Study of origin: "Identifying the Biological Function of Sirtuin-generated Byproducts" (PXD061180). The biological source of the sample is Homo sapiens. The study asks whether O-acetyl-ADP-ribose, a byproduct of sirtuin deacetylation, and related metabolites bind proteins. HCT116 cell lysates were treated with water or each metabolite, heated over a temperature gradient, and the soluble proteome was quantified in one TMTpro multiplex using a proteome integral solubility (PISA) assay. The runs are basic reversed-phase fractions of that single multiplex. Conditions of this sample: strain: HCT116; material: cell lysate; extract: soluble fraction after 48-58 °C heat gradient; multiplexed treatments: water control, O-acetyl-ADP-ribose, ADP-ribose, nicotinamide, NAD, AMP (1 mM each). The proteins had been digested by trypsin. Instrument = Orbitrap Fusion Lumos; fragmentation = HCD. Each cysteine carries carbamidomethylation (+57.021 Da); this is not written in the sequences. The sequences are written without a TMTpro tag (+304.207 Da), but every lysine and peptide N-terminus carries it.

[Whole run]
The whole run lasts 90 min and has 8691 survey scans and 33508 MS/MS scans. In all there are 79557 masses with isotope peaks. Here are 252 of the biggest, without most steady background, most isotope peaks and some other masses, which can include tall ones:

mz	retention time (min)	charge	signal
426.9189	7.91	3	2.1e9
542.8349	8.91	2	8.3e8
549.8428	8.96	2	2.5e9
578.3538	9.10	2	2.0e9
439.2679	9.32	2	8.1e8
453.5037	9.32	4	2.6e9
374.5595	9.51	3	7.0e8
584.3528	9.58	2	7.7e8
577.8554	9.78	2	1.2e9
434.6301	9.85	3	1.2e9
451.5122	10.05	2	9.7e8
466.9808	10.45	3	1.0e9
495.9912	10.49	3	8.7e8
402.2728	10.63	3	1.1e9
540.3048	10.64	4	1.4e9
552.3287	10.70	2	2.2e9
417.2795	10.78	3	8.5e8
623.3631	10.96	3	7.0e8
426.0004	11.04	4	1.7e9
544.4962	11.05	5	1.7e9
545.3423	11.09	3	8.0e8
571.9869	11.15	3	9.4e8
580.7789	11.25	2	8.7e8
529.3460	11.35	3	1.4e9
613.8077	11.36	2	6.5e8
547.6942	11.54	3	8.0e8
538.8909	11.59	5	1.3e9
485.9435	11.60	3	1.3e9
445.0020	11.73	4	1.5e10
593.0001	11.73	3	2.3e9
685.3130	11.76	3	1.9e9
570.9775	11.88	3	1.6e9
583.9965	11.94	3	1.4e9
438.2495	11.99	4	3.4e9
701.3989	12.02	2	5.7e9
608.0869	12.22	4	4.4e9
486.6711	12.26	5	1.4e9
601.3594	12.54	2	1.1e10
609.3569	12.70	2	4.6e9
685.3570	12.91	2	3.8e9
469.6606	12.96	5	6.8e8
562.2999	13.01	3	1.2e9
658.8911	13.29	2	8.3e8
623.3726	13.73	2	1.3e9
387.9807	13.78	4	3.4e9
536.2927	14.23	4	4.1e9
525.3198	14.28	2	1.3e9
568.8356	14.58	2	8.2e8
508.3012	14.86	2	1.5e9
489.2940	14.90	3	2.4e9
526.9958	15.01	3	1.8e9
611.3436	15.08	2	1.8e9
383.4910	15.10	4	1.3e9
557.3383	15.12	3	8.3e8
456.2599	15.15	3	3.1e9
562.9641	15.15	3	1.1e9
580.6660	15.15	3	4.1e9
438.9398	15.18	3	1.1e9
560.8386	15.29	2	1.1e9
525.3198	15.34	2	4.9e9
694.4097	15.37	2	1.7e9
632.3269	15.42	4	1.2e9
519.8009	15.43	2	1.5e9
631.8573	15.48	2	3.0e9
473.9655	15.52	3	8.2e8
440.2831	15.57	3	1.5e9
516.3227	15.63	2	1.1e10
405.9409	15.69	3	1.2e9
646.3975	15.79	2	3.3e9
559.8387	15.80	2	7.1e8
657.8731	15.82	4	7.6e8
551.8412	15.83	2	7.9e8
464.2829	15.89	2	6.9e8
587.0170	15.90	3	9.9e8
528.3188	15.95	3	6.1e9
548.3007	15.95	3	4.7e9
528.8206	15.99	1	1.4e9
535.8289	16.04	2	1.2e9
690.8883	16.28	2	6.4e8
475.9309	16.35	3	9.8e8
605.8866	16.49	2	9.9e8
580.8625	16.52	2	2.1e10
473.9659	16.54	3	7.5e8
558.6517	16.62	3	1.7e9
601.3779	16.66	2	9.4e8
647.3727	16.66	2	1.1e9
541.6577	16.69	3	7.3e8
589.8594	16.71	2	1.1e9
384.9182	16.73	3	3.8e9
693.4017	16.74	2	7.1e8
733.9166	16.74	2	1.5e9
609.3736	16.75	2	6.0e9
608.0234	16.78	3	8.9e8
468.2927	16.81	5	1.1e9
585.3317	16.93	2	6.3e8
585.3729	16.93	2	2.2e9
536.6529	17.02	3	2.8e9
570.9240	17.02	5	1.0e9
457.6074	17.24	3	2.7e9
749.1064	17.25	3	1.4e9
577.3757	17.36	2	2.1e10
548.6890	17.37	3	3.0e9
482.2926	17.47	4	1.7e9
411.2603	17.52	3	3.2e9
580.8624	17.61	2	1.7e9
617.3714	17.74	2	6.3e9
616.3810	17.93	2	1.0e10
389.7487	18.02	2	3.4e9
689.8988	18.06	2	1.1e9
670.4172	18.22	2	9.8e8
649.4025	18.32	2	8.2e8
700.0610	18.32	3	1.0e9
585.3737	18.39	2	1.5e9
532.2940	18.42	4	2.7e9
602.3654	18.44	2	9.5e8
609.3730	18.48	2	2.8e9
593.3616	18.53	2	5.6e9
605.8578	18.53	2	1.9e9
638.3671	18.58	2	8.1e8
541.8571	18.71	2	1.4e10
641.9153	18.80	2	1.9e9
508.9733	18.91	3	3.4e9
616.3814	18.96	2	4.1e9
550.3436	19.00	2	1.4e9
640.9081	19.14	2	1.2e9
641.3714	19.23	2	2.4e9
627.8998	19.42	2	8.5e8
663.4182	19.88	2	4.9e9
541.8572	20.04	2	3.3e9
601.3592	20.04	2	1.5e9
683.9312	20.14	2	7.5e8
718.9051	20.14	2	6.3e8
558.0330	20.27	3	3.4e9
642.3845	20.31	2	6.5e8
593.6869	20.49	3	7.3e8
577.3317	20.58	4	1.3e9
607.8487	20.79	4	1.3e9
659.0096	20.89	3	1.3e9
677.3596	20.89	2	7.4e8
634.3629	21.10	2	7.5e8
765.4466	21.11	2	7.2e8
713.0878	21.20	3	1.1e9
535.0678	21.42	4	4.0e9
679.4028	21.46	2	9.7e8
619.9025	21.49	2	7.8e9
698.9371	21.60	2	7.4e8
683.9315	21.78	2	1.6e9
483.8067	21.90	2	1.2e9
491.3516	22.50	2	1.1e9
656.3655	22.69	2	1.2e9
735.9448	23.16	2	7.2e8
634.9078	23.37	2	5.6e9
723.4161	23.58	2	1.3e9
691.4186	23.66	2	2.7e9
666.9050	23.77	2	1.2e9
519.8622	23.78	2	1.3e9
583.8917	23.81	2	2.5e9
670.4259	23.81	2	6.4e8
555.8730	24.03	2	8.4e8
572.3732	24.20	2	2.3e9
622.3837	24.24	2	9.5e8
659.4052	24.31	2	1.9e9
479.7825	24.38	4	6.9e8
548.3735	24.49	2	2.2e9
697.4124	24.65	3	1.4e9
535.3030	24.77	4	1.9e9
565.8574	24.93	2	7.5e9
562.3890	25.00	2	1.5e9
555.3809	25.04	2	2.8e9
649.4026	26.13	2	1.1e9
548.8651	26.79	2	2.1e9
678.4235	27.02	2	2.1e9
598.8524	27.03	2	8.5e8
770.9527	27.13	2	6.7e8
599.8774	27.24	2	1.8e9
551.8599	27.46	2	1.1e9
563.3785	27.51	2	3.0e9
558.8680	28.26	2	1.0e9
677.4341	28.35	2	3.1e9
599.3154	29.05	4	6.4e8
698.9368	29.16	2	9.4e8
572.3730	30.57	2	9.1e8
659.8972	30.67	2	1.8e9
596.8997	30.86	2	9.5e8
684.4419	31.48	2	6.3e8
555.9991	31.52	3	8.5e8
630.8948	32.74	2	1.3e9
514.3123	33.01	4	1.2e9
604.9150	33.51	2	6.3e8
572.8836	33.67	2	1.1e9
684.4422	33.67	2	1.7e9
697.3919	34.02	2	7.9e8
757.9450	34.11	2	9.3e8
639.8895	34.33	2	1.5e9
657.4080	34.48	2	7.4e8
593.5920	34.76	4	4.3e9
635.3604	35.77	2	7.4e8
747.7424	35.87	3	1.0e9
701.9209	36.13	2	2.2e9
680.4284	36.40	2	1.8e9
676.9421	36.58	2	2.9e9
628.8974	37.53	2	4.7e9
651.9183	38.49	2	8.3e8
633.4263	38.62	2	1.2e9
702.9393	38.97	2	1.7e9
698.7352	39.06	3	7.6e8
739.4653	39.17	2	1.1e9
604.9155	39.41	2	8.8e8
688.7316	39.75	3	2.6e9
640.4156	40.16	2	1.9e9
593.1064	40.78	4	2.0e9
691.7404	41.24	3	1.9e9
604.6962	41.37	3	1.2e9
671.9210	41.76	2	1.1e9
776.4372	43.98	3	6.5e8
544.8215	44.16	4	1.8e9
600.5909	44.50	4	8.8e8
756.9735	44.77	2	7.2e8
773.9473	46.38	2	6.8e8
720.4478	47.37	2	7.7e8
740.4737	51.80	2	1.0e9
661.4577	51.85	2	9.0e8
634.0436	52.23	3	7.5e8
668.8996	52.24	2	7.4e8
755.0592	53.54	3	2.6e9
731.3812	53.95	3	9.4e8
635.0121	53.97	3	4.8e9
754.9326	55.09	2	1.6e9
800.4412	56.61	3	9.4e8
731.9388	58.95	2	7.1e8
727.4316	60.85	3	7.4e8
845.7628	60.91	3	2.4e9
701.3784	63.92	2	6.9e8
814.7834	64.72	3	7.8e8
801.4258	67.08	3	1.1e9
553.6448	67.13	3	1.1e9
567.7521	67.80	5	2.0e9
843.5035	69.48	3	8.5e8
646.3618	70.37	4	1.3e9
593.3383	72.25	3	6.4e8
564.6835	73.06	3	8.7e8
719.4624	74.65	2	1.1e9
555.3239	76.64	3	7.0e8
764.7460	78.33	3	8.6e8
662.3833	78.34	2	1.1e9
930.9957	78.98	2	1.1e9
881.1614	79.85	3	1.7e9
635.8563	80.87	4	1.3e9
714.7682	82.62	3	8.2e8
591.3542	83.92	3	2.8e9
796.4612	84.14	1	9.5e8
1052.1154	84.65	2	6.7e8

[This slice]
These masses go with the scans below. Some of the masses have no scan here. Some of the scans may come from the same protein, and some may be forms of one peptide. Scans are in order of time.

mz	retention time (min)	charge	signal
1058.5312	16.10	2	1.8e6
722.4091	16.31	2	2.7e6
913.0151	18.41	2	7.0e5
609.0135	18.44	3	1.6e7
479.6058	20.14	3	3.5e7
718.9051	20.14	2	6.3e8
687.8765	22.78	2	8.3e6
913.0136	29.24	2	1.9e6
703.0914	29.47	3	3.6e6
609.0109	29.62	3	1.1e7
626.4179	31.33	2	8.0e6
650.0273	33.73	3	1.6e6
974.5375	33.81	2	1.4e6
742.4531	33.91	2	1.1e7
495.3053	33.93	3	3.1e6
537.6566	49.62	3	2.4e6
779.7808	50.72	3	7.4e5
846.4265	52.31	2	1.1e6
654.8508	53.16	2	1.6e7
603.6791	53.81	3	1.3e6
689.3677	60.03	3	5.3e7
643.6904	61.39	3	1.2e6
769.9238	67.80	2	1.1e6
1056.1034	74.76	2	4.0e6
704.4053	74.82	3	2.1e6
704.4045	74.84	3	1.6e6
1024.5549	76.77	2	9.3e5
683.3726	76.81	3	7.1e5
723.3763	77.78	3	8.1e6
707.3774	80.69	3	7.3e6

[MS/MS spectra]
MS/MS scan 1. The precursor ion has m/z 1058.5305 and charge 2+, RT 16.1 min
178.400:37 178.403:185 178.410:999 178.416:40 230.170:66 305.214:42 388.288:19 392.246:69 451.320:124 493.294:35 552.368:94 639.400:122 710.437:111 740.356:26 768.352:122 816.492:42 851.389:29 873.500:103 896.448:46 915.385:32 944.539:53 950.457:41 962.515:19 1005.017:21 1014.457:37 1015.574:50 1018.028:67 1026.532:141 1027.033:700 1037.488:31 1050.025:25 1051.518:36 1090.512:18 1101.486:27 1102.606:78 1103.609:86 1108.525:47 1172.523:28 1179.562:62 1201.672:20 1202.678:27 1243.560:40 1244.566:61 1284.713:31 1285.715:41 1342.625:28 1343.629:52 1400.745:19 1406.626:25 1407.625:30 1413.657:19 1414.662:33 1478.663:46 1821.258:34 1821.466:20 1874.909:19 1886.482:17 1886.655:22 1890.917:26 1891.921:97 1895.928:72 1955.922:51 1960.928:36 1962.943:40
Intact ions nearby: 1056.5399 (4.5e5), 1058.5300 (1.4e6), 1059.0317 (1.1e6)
Matched peaks: {"y1": 451.32, "y2": 552.37, "y3": 639.40, "y4": 710.44, "y5": 873.50, "y6": 944.54, "y7": 1015.57, "y8": 1102.61, "y9": 1201.67, "b1": 392.25, "b2": 493.29, "b4": 768.35, "b5": 915.39, "b6": 1014.46, "b7": 1101.49, "b8": 1172.52, "b9": 1243.56, "b10": 1406.63, "y10-CH4SO": 1284.71, "b5-CH4SO": 851.39, "b6-CH4SO": 950.46, "b7-CH4SO": 1037.49, "b8-CH4SO": 1108.53, "b9-CH4SO": 1179.56, "b10-CH4SO": 1342.63, "b11-CH4SO": 1413.66, "a4": 740.36, "p-CH4SO(2+)": 1026.53, "p-NH3(2+)": 1050.03, "intact tag": 305.21, "y8+i": 1103.61, "y9+i": 1202.68, "b9+i": 1244.57, "y10-CH4SO+i": 1285.72, "b10+i": 1407.63}
Sequences that fit:
  STCDM[+15.9949]VSAAYASTK: confident, 99%

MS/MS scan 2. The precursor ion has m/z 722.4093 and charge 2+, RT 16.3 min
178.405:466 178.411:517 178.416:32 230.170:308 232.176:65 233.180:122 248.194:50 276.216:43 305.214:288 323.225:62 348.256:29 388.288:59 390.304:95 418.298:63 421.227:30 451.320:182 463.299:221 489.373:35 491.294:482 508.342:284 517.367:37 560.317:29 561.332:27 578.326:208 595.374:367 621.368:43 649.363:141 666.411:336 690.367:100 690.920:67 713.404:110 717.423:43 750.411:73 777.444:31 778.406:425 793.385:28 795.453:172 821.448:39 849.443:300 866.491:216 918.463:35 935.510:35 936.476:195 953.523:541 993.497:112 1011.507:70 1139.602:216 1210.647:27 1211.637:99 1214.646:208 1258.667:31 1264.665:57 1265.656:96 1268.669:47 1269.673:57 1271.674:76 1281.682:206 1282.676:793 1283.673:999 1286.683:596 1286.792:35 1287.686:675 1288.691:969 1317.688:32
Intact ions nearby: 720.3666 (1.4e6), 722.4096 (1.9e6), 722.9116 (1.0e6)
Matched peaks: {"y1": 451.32, "y2": 508.34, "y3": 595.37, "y4": 666.41, "y5": 795.45, "y6": 866.49, "y7": 953.52, "b1": 491.29, "b2": 578.33, "b3": 649.36, "b4": 778.41, "b5": 849.44, "b6": 936.48, "b7": 993.50, "y5-H2O": 777.44, "y7-H2O": 935.51, "b2-H2O": 560.32, "b6-H2O": 918.46, "a1": 463.30, "a3": 621.37, "a4": 750.41, "a5": 821.45, "p-H2O(2+)": 713.40, "intact tag": 305.21}
Sequences that fit:
  WSAEASGK: confident, 99%

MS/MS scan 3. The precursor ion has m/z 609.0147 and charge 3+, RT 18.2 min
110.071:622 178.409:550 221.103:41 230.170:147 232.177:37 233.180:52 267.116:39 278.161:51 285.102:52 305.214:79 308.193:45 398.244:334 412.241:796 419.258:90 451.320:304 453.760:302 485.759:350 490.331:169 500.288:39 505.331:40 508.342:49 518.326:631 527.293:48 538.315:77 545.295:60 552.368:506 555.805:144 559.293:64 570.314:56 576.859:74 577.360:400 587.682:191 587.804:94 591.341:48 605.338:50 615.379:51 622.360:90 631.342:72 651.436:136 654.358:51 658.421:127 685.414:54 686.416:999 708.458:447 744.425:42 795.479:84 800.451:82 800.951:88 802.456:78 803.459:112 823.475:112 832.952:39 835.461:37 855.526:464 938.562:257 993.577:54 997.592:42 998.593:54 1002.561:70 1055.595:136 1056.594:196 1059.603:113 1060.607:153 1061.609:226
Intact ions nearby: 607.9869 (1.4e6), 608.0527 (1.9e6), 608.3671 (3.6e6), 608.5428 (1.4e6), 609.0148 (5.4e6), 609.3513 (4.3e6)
Matched peaks: {"y1": 451.32, "y2": 552.37, "y3": 651.44, "y4": 708.46, "y5": 855.53, "y6": 1002.56, "y7(2+)": 570.31, "y9(2+)": 654.36, "b2": 419.26, "b3": 518.33, "b4": 615.38, "b5": 686.42, "b6": 823.48, "b6(2+)": 412.24, "b7(2+)": 485.76, "b8(2+)": 559.29, "b9(2+)": 587.80, "y6-CH4SO": 938.56, "y7-CH4SO(2+)": 538.32, "y9-CH4SO(2+)": 622.36, "a3": 490.33, "a5": 658.42, "a6": 795.48, "p-CH4SO(3+)": 587.68, "internal-HM[+15.9949]": 285.10, "H immonium": 110.07, "intact tag": 305.21}
Sequences that fit:
  GGVPAHM[+15.9949]FGVTK: confident, 99%

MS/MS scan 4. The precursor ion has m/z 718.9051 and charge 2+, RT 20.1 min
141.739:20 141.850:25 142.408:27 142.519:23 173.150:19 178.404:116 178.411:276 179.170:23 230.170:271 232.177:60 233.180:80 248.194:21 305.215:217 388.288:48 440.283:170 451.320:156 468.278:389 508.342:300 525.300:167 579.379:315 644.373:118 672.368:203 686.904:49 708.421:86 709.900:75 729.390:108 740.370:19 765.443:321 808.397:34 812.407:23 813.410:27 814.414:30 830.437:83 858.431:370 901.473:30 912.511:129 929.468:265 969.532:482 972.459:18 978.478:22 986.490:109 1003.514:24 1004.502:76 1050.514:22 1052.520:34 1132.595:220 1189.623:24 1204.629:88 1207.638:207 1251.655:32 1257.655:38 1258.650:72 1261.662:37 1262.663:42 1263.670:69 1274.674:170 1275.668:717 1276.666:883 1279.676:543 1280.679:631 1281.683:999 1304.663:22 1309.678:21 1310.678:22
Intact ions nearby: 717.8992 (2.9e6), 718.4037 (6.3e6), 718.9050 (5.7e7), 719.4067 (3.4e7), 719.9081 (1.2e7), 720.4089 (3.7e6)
Matched peaks: {"y1": 451.32, "y2": 508.34, "y3": 579.38, "y4": 708.42, "y5": 765.44, "y6": 912.51, "y7": 969.53, "b1": 468.28, "b2": 525.30, "b3": 672.37, "b4": 729.39, "b5": 858.43, "b6": 929.47, "b7": 986.49, "a1": 440.28, "a3": 644.37, "a5": 830.44, "a6": 901.47, "p-H2O(2+)": 709.90, "intact tag": 305.22}
Sequences that fit:
  YGFGEAGK: confident, 99%

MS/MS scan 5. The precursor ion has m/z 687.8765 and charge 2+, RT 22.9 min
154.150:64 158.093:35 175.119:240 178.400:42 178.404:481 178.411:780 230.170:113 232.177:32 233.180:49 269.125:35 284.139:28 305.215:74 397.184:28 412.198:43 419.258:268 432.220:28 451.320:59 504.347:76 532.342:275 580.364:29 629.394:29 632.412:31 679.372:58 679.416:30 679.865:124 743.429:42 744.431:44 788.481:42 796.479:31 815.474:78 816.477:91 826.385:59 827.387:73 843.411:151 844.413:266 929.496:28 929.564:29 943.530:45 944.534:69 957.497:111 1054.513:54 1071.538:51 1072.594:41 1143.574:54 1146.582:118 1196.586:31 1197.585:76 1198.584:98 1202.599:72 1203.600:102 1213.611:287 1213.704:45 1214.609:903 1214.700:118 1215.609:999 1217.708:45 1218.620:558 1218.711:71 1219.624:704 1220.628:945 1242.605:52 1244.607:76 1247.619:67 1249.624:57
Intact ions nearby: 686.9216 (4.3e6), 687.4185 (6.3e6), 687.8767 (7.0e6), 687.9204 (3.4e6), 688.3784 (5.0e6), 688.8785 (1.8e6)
Matched peaks: {"y1": 175.12, "y3": 432.22, "y6": 843.41, "b1": 419.26, "b2": 532.34, "b3": 629.39, "b4": 815.47, "b5": 943.53, "y1-NH3": 158.09, "y6-NH3": 826.39, "a2": 504.35, "intact tag": 305.22}
Sequences that fit:
  NLPWQQER: fairly confident, 90%

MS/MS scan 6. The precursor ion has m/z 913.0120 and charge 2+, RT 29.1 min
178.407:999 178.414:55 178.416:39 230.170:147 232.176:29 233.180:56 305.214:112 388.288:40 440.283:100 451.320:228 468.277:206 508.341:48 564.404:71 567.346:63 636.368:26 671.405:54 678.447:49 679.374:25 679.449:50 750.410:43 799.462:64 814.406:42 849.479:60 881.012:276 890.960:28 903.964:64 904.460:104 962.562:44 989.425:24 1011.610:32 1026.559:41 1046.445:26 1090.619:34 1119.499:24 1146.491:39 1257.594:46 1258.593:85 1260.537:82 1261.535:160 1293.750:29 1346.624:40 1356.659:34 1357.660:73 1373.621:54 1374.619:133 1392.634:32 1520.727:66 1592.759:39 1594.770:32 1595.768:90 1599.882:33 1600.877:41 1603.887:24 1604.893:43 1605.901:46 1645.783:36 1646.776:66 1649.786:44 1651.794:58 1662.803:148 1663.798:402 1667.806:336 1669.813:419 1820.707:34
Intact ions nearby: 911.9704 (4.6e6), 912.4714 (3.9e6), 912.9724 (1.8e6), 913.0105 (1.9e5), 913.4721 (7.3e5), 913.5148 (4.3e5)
Matched peaks: {"y1": 451.32, "y2": 508.34, "y3": 671.41, "y4": 799.46, "y6": 1011.61, "y9(2+)": 679.37, "b1": 468.28, "b4": 814.41, "b6": 1026.56, "y9-CH4SO": 1293.75, "b4-CH4SO": 750.41, "b5-CH4SO": 849.48, "b6-CH4SO": 962.56, "b7-CH4SO": 1090.62, "a1": 440.28, "p-CH4SO(2+)": 881.01, "intact tag": 305.21}
Sequences that fit:
  YM[+15.9949]QAVIQYGK: confident, 99%

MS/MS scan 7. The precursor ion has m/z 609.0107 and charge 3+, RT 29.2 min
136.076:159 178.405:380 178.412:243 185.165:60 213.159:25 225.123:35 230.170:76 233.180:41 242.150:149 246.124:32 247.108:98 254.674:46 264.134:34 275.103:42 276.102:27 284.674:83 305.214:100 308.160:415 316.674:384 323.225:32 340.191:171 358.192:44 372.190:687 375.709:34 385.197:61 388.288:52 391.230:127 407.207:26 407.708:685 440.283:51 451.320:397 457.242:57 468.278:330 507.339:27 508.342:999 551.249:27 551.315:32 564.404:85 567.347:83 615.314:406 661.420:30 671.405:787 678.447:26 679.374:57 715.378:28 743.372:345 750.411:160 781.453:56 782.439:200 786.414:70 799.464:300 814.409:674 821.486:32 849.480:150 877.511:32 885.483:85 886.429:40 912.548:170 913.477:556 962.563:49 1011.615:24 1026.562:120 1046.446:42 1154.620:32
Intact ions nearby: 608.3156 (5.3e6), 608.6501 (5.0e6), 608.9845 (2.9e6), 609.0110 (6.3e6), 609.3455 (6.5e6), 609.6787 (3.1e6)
Same neutral mass as scan 6, at another charge and at about the same time. Recurring here: scan 6's b4, b6, y1, y2, y3, y4, y6 and y9(2+).
Matched peaks: {"y1": 451.32, "y2": 508.34, "y2(2+)": 254.67, "y3": 671.41, "y4": 799.46, "y5": 912.55, "y6": 1011.62, "y9(2+)": 679.37, "b1": 468.28, "b2": 615.31, "b3": 743.37, "b4": 814.41, "b5": 913.48, "b6": 1026.56, "b7": 1154.62, "y4-H2O": 781.45, "y4-NH3": 782.44, "b2-CH4SO": 551.32, "b4-CH4SO": 750.41, "b5-CH4SO": 849.48, "b6-CH4SO": 962.56, "a1": 440.28, "a3": 715.38, "a4": 786.41, "a5": 885.48, "internal-VI-CO": 185.17, "internal-VI": 213.16, "internal-IQ": 242.15, "internal-M[+15.9949]Q": 276.10, "Y immonium": 136.08, "intact tag": 305.21}
Sequences that fit:
  YM[+15.9949]QAVIQYGK: confident, 99%

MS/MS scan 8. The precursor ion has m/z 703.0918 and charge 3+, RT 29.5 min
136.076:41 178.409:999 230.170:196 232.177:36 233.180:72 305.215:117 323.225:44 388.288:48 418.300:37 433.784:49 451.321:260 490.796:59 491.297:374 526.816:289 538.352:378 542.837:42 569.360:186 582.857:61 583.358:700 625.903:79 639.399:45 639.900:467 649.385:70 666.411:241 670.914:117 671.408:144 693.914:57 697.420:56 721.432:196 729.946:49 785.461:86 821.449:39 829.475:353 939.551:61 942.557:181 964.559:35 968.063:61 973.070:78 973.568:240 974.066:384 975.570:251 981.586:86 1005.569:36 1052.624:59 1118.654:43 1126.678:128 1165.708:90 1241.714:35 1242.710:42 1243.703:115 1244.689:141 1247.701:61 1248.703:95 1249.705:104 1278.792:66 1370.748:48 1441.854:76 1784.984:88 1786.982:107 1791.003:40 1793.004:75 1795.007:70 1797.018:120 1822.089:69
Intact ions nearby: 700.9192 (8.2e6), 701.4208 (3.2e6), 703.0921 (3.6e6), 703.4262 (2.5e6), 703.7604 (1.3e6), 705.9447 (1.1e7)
Matched peaks: {"y1": 451.32, "y2": 538.35, "y3": 666.41, "y4": 829.48, "y5": 942.56, "y7": 1126.68, "y8": 1241.71, "y9": 1370.75, "b2(2+)": 433.78, "b3": 981.59, "b3(2+)": 491.30, "b4": 1052.62, "b4(2+)": 526.82, "b5": 1165.71, "b5(2+)": 583.36, "b6": 1278.79, "b6(2+)": 639.90, "b7": 1441.85, "b7(2+)": 721.43, "b8(2+)": 785.46, "y3-NH3": 649.39, "b3-NH3": 964.56, "p-NH3(3+)": 697.42, "Y immonium": 136.08, "intact tag": 305.22, "y8+i": 1242.71}
Sequences that fit:
  KEDALLYQSK: confident, 99%

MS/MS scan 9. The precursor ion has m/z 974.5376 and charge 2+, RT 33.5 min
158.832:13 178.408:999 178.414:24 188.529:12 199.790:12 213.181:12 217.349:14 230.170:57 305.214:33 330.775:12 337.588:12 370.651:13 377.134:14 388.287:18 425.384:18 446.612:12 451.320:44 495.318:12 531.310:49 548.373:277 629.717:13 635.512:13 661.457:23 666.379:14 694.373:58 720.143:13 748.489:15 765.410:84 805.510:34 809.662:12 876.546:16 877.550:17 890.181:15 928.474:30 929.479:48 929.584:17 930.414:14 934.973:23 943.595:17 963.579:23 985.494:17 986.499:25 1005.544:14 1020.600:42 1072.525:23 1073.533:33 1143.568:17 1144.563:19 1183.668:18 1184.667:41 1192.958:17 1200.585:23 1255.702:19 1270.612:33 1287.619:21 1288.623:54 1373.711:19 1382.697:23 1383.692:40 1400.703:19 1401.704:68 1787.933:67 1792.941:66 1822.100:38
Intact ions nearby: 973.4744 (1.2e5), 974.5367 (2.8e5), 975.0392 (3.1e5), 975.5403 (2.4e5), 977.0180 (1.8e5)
Matched peaks: {"y1": 451.32, "y2": 548.37, "y3": 661.46, "y4": 748.49, "y5": 805.51, "y6": 876.55, "y7": 963.58, "y8": 1020.60, "y9": 1183.67, "b2": 531.31, "b3": 694.37, "b4": 765.41, "b5": 928.47, "b6": 985.49, "b7": 1072.53, "b8": 1143.57, "b9": 1200.59, "b10": 1287.62, "b11": 1400.70, "b11-H2O": 1382.70, "a3": 666.38, "intact tag": 305.21, "y6+i": 877.55, "b8+i": 1144.56}
Sequences that fit:
  PEYAYGSAGSLPK: confident, 99%

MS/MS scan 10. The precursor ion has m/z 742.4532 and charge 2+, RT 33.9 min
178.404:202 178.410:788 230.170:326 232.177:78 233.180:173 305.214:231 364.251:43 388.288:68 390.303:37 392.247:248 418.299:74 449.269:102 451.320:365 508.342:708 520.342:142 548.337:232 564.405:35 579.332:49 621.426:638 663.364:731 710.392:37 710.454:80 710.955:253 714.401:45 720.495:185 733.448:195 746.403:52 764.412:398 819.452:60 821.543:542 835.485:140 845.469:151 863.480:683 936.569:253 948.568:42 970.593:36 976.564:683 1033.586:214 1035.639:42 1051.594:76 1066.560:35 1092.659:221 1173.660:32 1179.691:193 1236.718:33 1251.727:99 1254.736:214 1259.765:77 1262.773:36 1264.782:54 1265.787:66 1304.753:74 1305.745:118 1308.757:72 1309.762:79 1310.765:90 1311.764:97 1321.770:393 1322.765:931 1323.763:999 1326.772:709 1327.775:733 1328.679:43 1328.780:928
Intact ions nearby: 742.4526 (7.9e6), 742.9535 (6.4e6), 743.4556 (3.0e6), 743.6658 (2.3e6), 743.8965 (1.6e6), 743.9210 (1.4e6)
Matched peaks: {"y1": 451.32, "y2": 508.34, "y3": 621.43, "y4": 720.50, "y5": 821.54, "y6": 936.57, "y7": 1035.64, "y8": 1092.66, "b1": 392.25, "b2": 449.27, "b3": 548.34, "b4": 663.36, "b5": 764.41, "b6": 863.48, "b7": 976.56, "b8": 1033.59, "b5-H2O": 746.40, "b6-H2O": 845.47, "a1": 364.25, "a3": 520.34, "a6": 835.49, "a7": 948.57, "p-H2O(2+)": 733.45, "intact tag": 305.21}
Sequences that fit:
  SGVDTVLGK: confident, 99%

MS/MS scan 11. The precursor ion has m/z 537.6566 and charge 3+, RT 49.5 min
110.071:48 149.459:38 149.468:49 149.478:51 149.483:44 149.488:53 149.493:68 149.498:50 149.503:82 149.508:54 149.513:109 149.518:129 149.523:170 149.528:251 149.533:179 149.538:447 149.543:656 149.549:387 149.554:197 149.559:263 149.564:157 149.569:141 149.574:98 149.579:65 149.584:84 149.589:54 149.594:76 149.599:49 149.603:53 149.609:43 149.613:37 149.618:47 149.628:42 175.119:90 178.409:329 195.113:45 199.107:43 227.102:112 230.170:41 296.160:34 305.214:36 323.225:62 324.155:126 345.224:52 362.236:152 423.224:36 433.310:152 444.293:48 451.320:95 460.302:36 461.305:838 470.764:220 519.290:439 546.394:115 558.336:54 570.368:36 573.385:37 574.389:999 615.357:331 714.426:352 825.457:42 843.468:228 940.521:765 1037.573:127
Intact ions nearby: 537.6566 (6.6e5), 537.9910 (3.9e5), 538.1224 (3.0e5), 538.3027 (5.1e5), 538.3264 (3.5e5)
Matched peaks: {"y1": 175.12, "y3": 345.22, "y4": 444.29, "y5": 558.34, "y6": 615.36, "y7": 714.43, "y8": 843.47, "y9": 940.52, "y9(2+)": 470.76, "y10": 1037.57, "y10(2+)": 519.29, "b1": 362.24, "b2": 461.31, "b3": 574.39, "y8-H2O": 825.46, "a2": 433.31, "a3": 546.39, "internal-PP": 195.11, "internal-PE-CO": 199.11, "internal-PE": 227.10, "internal-PPE": 324.16, "internal-PPEV": 423.22, "intact tag": 305.21}
Sequences that fit:
  GVIPPEVGNVAVR: confident, 99%

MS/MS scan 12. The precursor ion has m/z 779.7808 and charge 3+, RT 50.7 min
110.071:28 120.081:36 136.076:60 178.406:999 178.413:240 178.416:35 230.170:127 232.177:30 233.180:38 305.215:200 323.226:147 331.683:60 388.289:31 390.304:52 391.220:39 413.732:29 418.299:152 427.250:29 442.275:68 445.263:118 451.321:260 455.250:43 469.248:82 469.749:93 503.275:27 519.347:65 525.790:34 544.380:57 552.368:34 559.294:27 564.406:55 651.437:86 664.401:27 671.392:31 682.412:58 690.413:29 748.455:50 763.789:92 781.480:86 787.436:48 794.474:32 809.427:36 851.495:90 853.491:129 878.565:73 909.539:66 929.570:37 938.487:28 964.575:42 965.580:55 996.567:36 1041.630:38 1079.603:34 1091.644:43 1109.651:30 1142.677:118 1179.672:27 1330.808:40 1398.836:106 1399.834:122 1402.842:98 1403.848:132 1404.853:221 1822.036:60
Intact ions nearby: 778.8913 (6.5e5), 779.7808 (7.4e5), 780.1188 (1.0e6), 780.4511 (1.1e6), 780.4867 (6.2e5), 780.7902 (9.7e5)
Matched peaks: no assignments
Sequences that fit: unidentified

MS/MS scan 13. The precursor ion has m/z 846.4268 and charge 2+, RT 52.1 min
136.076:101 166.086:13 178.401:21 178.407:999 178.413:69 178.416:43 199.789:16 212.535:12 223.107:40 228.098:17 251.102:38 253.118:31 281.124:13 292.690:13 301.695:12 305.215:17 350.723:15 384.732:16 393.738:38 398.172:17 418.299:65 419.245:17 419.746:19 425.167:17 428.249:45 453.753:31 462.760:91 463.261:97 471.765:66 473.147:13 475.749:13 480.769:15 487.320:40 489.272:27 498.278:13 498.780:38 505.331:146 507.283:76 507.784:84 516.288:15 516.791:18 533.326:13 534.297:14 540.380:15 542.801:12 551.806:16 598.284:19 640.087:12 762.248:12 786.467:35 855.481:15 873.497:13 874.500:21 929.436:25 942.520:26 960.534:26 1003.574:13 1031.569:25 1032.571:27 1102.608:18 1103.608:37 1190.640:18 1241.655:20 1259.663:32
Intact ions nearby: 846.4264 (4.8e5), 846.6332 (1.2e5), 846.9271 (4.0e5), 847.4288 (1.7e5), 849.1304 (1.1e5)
Matched peaks: {"y1": 166.09, "y2": 253.12, "b1": 418.30, "b2": 505.33, "b5": 786.47, "b6": 873.50, "b7": 960.53, "b8": 1031.57, "b9": 1102.61, "y3-H2O": 398.17, "b2-H2O": 487.32, "b7-H2O": 942.52, "a8": 1003.57, "Y immonium": 136.08, "intact tag": 305.22, "b8+i": 1032.57}
Sequences that fit:
  LSPPSSSAASSYSF: confident, 99%

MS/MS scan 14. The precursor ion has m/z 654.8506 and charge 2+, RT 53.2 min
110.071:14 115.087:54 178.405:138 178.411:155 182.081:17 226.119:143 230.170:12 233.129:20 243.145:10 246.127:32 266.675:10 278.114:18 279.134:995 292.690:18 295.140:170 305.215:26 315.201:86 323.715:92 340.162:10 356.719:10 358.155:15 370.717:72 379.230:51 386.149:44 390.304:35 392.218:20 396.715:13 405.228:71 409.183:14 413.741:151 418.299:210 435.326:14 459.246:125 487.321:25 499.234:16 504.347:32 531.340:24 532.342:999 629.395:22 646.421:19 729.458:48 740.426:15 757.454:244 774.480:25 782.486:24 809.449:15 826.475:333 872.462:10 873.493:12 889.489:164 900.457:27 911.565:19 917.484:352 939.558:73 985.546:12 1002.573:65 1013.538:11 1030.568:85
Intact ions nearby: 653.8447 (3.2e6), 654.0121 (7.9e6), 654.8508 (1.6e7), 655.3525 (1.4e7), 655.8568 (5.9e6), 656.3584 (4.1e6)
Matched peaks: {"y1": 182.08, "y2": 279.13, "y3": 392.22, "b1": 418.30, "b2": 532.34, "b3": 629.40, "b4": 757.45, "b5": 917.48, "b6": 1030.57, "b4-NH3": 740.43, "b5-NH3": 900.46, "b6-NH3": 1013.54, "a1": 390.30, "a2": 504.35, "a4": 729.46, "a5": 889.49, "a6": 1002.57, "internal-PQ": 226.12, "internal-NPQ": 340.16, "internal-PQC": 386.15, "internal-PQCI": 499.23, "intact tag": 305.22}
Sequences that fit:
  LNPQCIPY: confident, 99%

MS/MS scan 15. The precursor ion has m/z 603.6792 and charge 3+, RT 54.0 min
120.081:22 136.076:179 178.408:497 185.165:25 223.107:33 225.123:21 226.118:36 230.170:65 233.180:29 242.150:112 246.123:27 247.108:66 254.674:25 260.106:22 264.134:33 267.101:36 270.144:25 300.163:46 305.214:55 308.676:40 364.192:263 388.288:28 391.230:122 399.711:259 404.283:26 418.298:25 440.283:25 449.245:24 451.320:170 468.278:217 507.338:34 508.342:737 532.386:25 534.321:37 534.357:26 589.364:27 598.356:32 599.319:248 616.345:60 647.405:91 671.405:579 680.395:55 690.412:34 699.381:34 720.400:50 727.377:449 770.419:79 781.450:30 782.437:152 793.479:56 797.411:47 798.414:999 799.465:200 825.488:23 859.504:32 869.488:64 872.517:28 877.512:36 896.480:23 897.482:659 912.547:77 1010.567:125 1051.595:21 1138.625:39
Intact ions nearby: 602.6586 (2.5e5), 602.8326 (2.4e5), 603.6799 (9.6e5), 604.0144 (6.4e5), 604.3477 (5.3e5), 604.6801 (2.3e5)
Relative to scan 6, this peptide measures about 15.99 Da lighter. Shared peaks include that scan's b1, y1, y2, y3 and y4. Shifted by that mass: scan 6's b4 to 798.41, b6 to 1010.57.
Matched peaks: {"y1": 451.32, "y2": 508.34, "y2(2+)": 254.67, "y3": 671.41, "y4": 799.47, "y5": 912.55, "b1": 468.28, "b2": 599.32, "b3": 727.38, "b4": 798.41, "b5": 897.48, "b6": 1010.57, "b7": 1138.63, "y4-H2O": 781.45, "y4-NH3": 782.44, "a1": 440.28, "a3": 699.38, "a4": 770.42, "a5": 869.49, "internal-IQ": 242.15, "internal-MQ": 260.11, "Y immonium": 136.08, "intact tag": 305.21}
Sequences that fit:
  YMQAVIQYGK: confident, 99%

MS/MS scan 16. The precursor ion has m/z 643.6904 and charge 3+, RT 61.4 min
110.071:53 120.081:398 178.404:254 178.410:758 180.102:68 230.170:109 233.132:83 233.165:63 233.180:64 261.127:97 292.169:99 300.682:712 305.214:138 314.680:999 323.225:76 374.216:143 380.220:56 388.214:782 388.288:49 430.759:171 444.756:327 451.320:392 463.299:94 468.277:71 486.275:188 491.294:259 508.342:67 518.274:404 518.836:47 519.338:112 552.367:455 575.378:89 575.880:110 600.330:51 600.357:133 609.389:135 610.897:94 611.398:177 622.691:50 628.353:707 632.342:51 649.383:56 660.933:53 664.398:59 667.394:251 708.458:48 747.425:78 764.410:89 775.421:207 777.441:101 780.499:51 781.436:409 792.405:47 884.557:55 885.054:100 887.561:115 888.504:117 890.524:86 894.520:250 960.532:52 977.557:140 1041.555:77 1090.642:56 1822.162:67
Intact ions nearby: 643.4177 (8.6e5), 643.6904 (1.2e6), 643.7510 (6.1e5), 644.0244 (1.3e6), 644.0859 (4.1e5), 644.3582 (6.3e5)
Matched peaks: {"y1": 451.32, "y2": 552.37, "y3": 667.39, "y4": 781.44, "y5": 894.52, "y6": 1041.56, "b1": 491.29, "b2": 628.35, "b2(2+)": 314.68, "b3": 775.42, "b3(2+)": 388.21, "b4": 888.50, "b4(2+)": 444.76, "b5(2+)": 518.27, "y3-H2O": 649.38, "y4-NH3": 764.41, "y6-CH4SO": 977.56, "y7-CH4SO": 1090.64, "a1": 463.30, "a2": 600.36, "a3": 747.43, "internal-IM[+15.9949]-CO": 233.13, "internal-IM[+15.9949]": 261.13, "H immonium": 110.07, "F immonium": 120.08, "intact tag": 305.21}
Sequences that fit:
  WHFIM[+15.9949]LNDTK: confident, 99%

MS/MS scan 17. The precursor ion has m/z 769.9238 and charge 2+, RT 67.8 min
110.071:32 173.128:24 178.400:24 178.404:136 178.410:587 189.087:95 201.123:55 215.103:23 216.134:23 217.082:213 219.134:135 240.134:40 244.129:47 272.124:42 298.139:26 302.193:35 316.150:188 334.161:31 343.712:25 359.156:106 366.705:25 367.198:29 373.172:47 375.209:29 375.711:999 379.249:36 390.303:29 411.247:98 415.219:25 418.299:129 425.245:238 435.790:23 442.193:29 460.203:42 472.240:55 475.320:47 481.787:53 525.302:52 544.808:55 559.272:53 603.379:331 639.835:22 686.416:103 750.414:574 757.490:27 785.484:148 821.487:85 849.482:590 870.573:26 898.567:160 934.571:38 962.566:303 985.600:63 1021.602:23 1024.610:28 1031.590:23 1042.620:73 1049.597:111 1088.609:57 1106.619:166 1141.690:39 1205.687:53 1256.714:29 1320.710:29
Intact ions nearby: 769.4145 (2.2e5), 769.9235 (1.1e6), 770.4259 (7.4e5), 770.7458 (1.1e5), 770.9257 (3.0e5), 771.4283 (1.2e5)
Matched peaks: {"y2": 219.13, "y3": 334.16, "b1": 418.30, "b2": 475.32, "b3": 603.38, "b4": 750.41, "b5": 849.48, "b6": 962.57, "b7": 1049.60, "b8": 1106.62, "b9": 1205.69, "b10": 1320.71, "y2-H2O": 201.12, "y3-H2O": 316.15, "y4-H2O": 415.22, "y5-H2O": 472.24, "y6-H2O": 559.27, "b4-CH4SO": 686.42, "b5-CH4SO": 785.48, "b6-CH4SO": 898.57, "b7-CH4SO": 985.60, "b7-H2O": 1031.59, "b8-CH4SO": 1042.62, "b8-H2O": 1088.61, "b9-CH4SO": 1141.69, "b10-CH4SO": 1256.71, "a1": 390.30, "a5": 821.49, "a6": 934.57, "a7": 1021.60, "internal-DT-CO": 189.09, "internal-VD": 215.10, "internal-DT": 217.08, "internal-SGV": 244.13, "internal-GVD": 272.12, "internal-SGVD": 359.16, "internal-GVDT": 373.17}
Sequences that fit:
  LGQM[+15.9949]VLSGVDTV: confident, 99%

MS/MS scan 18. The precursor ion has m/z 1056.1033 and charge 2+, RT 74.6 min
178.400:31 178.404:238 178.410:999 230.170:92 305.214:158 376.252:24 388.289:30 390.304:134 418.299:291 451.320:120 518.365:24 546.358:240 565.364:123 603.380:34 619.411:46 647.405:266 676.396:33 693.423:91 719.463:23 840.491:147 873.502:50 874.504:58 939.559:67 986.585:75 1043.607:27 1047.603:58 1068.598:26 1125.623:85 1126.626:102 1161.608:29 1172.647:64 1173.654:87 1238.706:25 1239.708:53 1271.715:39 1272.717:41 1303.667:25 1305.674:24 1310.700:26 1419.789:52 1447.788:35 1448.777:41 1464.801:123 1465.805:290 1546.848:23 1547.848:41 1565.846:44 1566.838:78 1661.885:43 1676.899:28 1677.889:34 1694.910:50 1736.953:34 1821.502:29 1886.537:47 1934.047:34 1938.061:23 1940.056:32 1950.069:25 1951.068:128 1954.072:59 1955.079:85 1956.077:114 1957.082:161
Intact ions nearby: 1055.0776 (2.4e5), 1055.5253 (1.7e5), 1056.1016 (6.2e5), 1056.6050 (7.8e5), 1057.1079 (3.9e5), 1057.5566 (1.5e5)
Matched peaks: {"y1": 451.32, "y2": 565.36, "y3": 693.42, "y4": 840.49, "y5": 939.56, "y6": 1068.60, "y7": 1125.62, "y8": 1238.71, "y10": 1464.80, "y11": 1565.85, "b1": 418.30, "b2": 546.36, "b3": 647.41, "b5": 873.50, "b6": 986.59, "b7": 1043.61, "b8": 1172.65, "b9": 1271.72, "b11": 1546.85, "y3-NH3": 676.40, "y10-NH3": 1447.79, "y11-H2O": 1547.85, "a1": 390.30, "a2": 518.37, "a3": 619.41, "intact tag": 305.21, "y7+i": 1126.63, "b8+i": 1173.65, "b9+i": 1272.72, "y11+i": 1566.84}
Sequences that fit:
  IQTPELGEVFQNK: confident, 99%

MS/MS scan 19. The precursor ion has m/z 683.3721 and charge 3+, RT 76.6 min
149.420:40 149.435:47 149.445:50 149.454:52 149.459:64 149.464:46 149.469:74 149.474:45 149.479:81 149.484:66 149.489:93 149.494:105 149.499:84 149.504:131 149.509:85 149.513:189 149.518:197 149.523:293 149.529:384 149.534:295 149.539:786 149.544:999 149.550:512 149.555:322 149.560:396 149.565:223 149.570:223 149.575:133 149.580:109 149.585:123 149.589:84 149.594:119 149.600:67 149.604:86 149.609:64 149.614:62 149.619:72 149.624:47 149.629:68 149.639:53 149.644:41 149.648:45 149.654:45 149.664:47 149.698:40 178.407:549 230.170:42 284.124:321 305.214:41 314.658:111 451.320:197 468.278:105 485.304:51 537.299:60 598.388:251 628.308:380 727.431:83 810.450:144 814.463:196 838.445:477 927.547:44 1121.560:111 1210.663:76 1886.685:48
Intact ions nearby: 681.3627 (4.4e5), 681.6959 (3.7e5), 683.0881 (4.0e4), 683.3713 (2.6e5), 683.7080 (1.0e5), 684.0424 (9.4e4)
Matched peaks: {"y1": 451.32, "y2": 598.39, "y3": 727.43, "y4": 814.46, "y5": 927.55, "y8": 1210.66, "b1": 468.28, "b2": 628.31, "b4": 838.45, "b7": 1121.56, "a4": 810.45, "intact tag": 305.21}
Sequences that fit:
  YCPLPADLSEFK: confident, 99%

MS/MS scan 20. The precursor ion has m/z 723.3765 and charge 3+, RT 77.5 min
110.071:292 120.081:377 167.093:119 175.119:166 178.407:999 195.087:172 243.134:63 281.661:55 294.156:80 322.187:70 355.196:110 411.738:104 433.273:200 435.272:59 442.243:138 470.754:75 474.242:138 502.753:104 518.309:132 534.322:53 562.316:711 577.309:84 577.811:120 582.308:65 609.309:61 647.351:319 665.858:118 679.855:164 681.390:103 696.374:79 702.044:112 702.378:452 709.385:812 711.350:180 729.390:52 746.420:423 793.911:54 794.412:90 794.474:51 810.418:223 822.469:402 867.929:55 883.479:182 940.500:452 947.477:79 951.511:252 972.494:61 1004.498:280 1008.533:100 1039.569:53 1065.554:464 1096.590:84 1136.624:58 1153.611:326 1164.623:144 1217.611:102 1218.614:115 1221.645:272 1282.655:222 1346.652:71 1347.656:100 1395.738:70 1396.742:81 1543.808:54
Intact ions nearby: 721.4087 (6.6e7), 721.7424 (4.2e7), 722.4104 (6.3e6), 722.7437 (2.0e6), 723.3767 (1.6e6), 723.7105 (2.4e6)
Matched peaks: {"y1": 175.12, "y2": 322.19, "y3": 435.27, "y4": 582.31, "y5": 711.35, "y6": 810.42, "y7": 947.48, "y7(2+)": 474.24, "y8": 1004.50, "y8(2+)": 502.75, "y11": 1217.61, "y11(2+)": 609.31, "y12": 1346.65, "b1": 433.27, "b2": 562.32, "b3": 709.39, "b4": 822.47, "b5": 951.51, "b6": 1008.53, "b7": 1065.55, "b8": 1164.62, "b9": 1221.65, "b10(2+)": 679.86, "b11(2+)": 729.39, "b12(2+)": 793.91, "y4-CH4SO": 518.31, "y5-CH4SO": 647.35, "y6-CH4SO": 746.42, "y7-CH4SO": 883.48, "y7-CH4SO(2+)": 442.24, "y8-CH4SO": 940.50, "y8-CH4SO(2+)": 470.75, "y9-CH4SO": 1039.57, "y10-CH4SO": 1096.59, "y11-CH4SO": 1153.61, "y11-CH4SO(2+)": 577.31, "y12-CH4SO": 1282.66, "y13-CH4SO": 1395.74, "a2": 534.32, "a3": 681.39, "a4": 794.47, "a8": 1136.62, "p-CH4SO(3+)": 702.04, "internal-GH-CO": 167.09, "internal-GH": 195.09, "internal-LE": 243.13, "internal-VGH": 294.16, "H immonium": 110.07, "F immonium": 120.08, "y11-CH4SO(2+)+i": 577.81, "b12(2+)+i": 794.41, "y11+i": 1218.61, "y12+i": 1347.66, "y13-CH4SO+i": 1396.74}
Sequences that fit:
  QEFLEGGVGHVEM[+15.9949]LFR: confident, 99%

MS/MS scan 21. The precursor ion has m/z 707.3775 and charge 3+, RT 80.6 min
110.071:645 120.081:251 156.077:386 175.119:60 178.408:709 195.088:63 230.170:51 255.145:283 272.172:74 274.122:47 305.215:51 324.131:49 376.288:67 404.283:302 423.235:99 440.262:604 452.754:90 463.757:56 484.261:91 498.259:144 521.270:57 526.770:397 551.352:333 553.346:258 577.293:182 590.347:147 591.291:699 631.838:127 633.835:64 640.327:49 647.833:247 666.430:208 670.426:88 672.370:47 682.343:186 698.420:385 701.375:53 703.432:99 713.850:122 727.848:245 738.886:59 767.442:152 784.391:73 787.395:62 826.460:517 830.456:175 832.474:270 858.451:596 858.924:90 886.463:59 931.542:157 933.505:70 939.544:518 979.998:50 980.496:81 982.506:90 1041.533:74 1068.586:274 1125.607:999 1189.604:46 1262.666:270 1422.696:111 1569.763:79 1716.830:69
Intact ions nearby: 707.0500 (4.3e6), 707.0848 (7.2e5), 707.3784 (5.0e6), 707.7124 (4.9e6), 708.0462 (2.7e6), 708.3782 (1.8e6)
Matched peaks: {"y1": 175.12, "y2": 272.17, "y4": 440.26, "y5": 553.35, "y6": 666.43, "y7": 826.46, "y8": 939.54, "y9": 1068.59, "y10": 1125.61, "y11": 1262.67, "y11(2+)": 631.84, "y12": 1422.70, "y13": 1569.76, "y14": 1716.83, "y14(2+)": 858.92, "b1": 404.28, "b2": 551.35, "b3": 698.42, "b4": 858.45, "b5(2+)": 498.26, "b6(2+)": 526.77, "b7(2+)": 591.29, "b8(2+)": 647.83, "b9(2+)": 727.85, "b10(2+)": 784.39, "y2-NH3": 255.15, "y4-NH3": 423.24, "a1": 376.29, "a3": 670.43, "a4": 830.46, "p-H2O(3+)": 701.38, "internal-HG": 195.09, "internal-LC": 274.12, "internal-HGE": 324.13, "internal-CIIP": 484.26, "H immonium": 110.07, "F immonium": 120.08, "intact tag": 305.22}
Sequences that fit:
  VFFCHGELCIIPAPR: confident, 99%

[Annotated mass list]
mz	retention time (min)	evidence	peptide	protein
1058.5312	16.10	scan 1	STCDM[+15.9949]VSAAYASTK	PLIN3
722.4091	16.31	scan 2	WSAEASGK	MIA3
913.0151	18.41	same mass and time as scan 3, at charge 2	GGVPAHM[+15.9949]FGVTK	ECD
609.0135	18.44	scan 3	GGVPAHM[+15.9949]FGVTK	ECD
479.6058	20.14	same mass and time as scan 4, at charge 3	YGFGEAGK	FKBP5
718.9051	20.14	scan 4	YGFGEAGK	FKBP5
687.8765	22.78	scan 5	NLPWQQER	MIA3
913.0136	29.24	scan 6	YM[+15.9949]QAVIQYGK	FKBP5
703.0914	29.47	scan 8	KEDALLYQSK	EMD
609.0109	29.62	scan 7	YM[+15.9949]QAVIQYGK	FKBP5
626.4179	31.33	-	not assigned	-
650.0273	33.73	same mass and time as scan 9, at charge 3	PEYAYGSAGSLPK	FKBP5
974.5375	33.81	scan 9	PEYAYGSAGSLPK	FKBP5
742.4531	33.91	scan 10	SGVDTVLGK	PLIN3
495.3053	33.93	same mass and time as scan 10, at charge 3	SGVDTVLGK	PLIN3
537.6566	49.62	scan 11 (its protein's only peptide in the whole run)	GVIPPEVGNVAVR	ENGASE (rests on one peptide)
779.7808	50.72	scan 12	not assigned	-
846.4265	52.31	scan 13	LSPPSSSAASSYSF	EMD
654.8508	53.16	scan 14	LNPQCIPY	PARN
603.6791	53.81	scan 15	YMQAVIQYGK	FKBP5
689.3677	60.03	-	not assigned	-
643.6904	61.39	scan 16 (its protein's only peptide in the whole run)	WHFIM[+15.9949]LNDTK	PRMT9 (rests on one peptide)
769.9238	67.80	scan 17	LGQM[+15.9949]VLSGVDTV	PLIN3
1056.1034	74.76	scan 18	IQTPELGEVFQNK	MIA3
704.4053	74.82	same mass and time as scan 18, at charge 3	IQTPELGEVFQNK	MIA3
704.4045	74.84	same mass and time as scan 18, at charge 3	IQTPELGEVFQNK	MIA3
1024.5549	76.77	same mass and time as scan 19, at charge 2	YCPLPADLSEFK	PARN
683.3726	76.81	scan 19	YCPLPADLSEFK	PARN
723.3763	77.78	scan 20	QEFLEGGVGHVEM[+15.9949]LFR	WDR45B
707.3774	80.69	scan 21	VFFCHGELCIIPAPR	ECD

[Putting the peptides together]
- Scans 1, 10 and 17: 3 peptides of Perilipin-3 (PLIN3, O60664). These scans cover residues 37-50 and 181-195 of its 434 residues.
- Scans 2, 5 and 18: 3 peptides of Transport and Golgi organization protein 1 homolog (MIA3, Q5JRA6). These scans cover residues 654-661, 836-848 and 1716-1723 of its 1907 residues.
- Scans 3 and 21: 2 peptides of Protein ecdysoneless homolog (ECD, O95905). These scans cover residues 69-80 and 138-152 of its 644 residues.
- Scans 4, 6, 7, 9 and 15: 3 peptides of Peptidyl-prolyl cis-trans isomerase FKBP5 (FKBP5, Q13451). These scans cover residues 109-121, 223-230 and 284-293 of its 457 residues.
- Scans 8 and 13: 2 peptides of Emerin (EMD, P50402). These scans cover residues 48-61 and 79-88 of its 254 residues.
- Scans 14 and 19: 2 peptides of Poly(A)-specific ribonuclease PARN (PARN, O95453). These scans cover residues 301-312 and 539-546 of its 639 residues.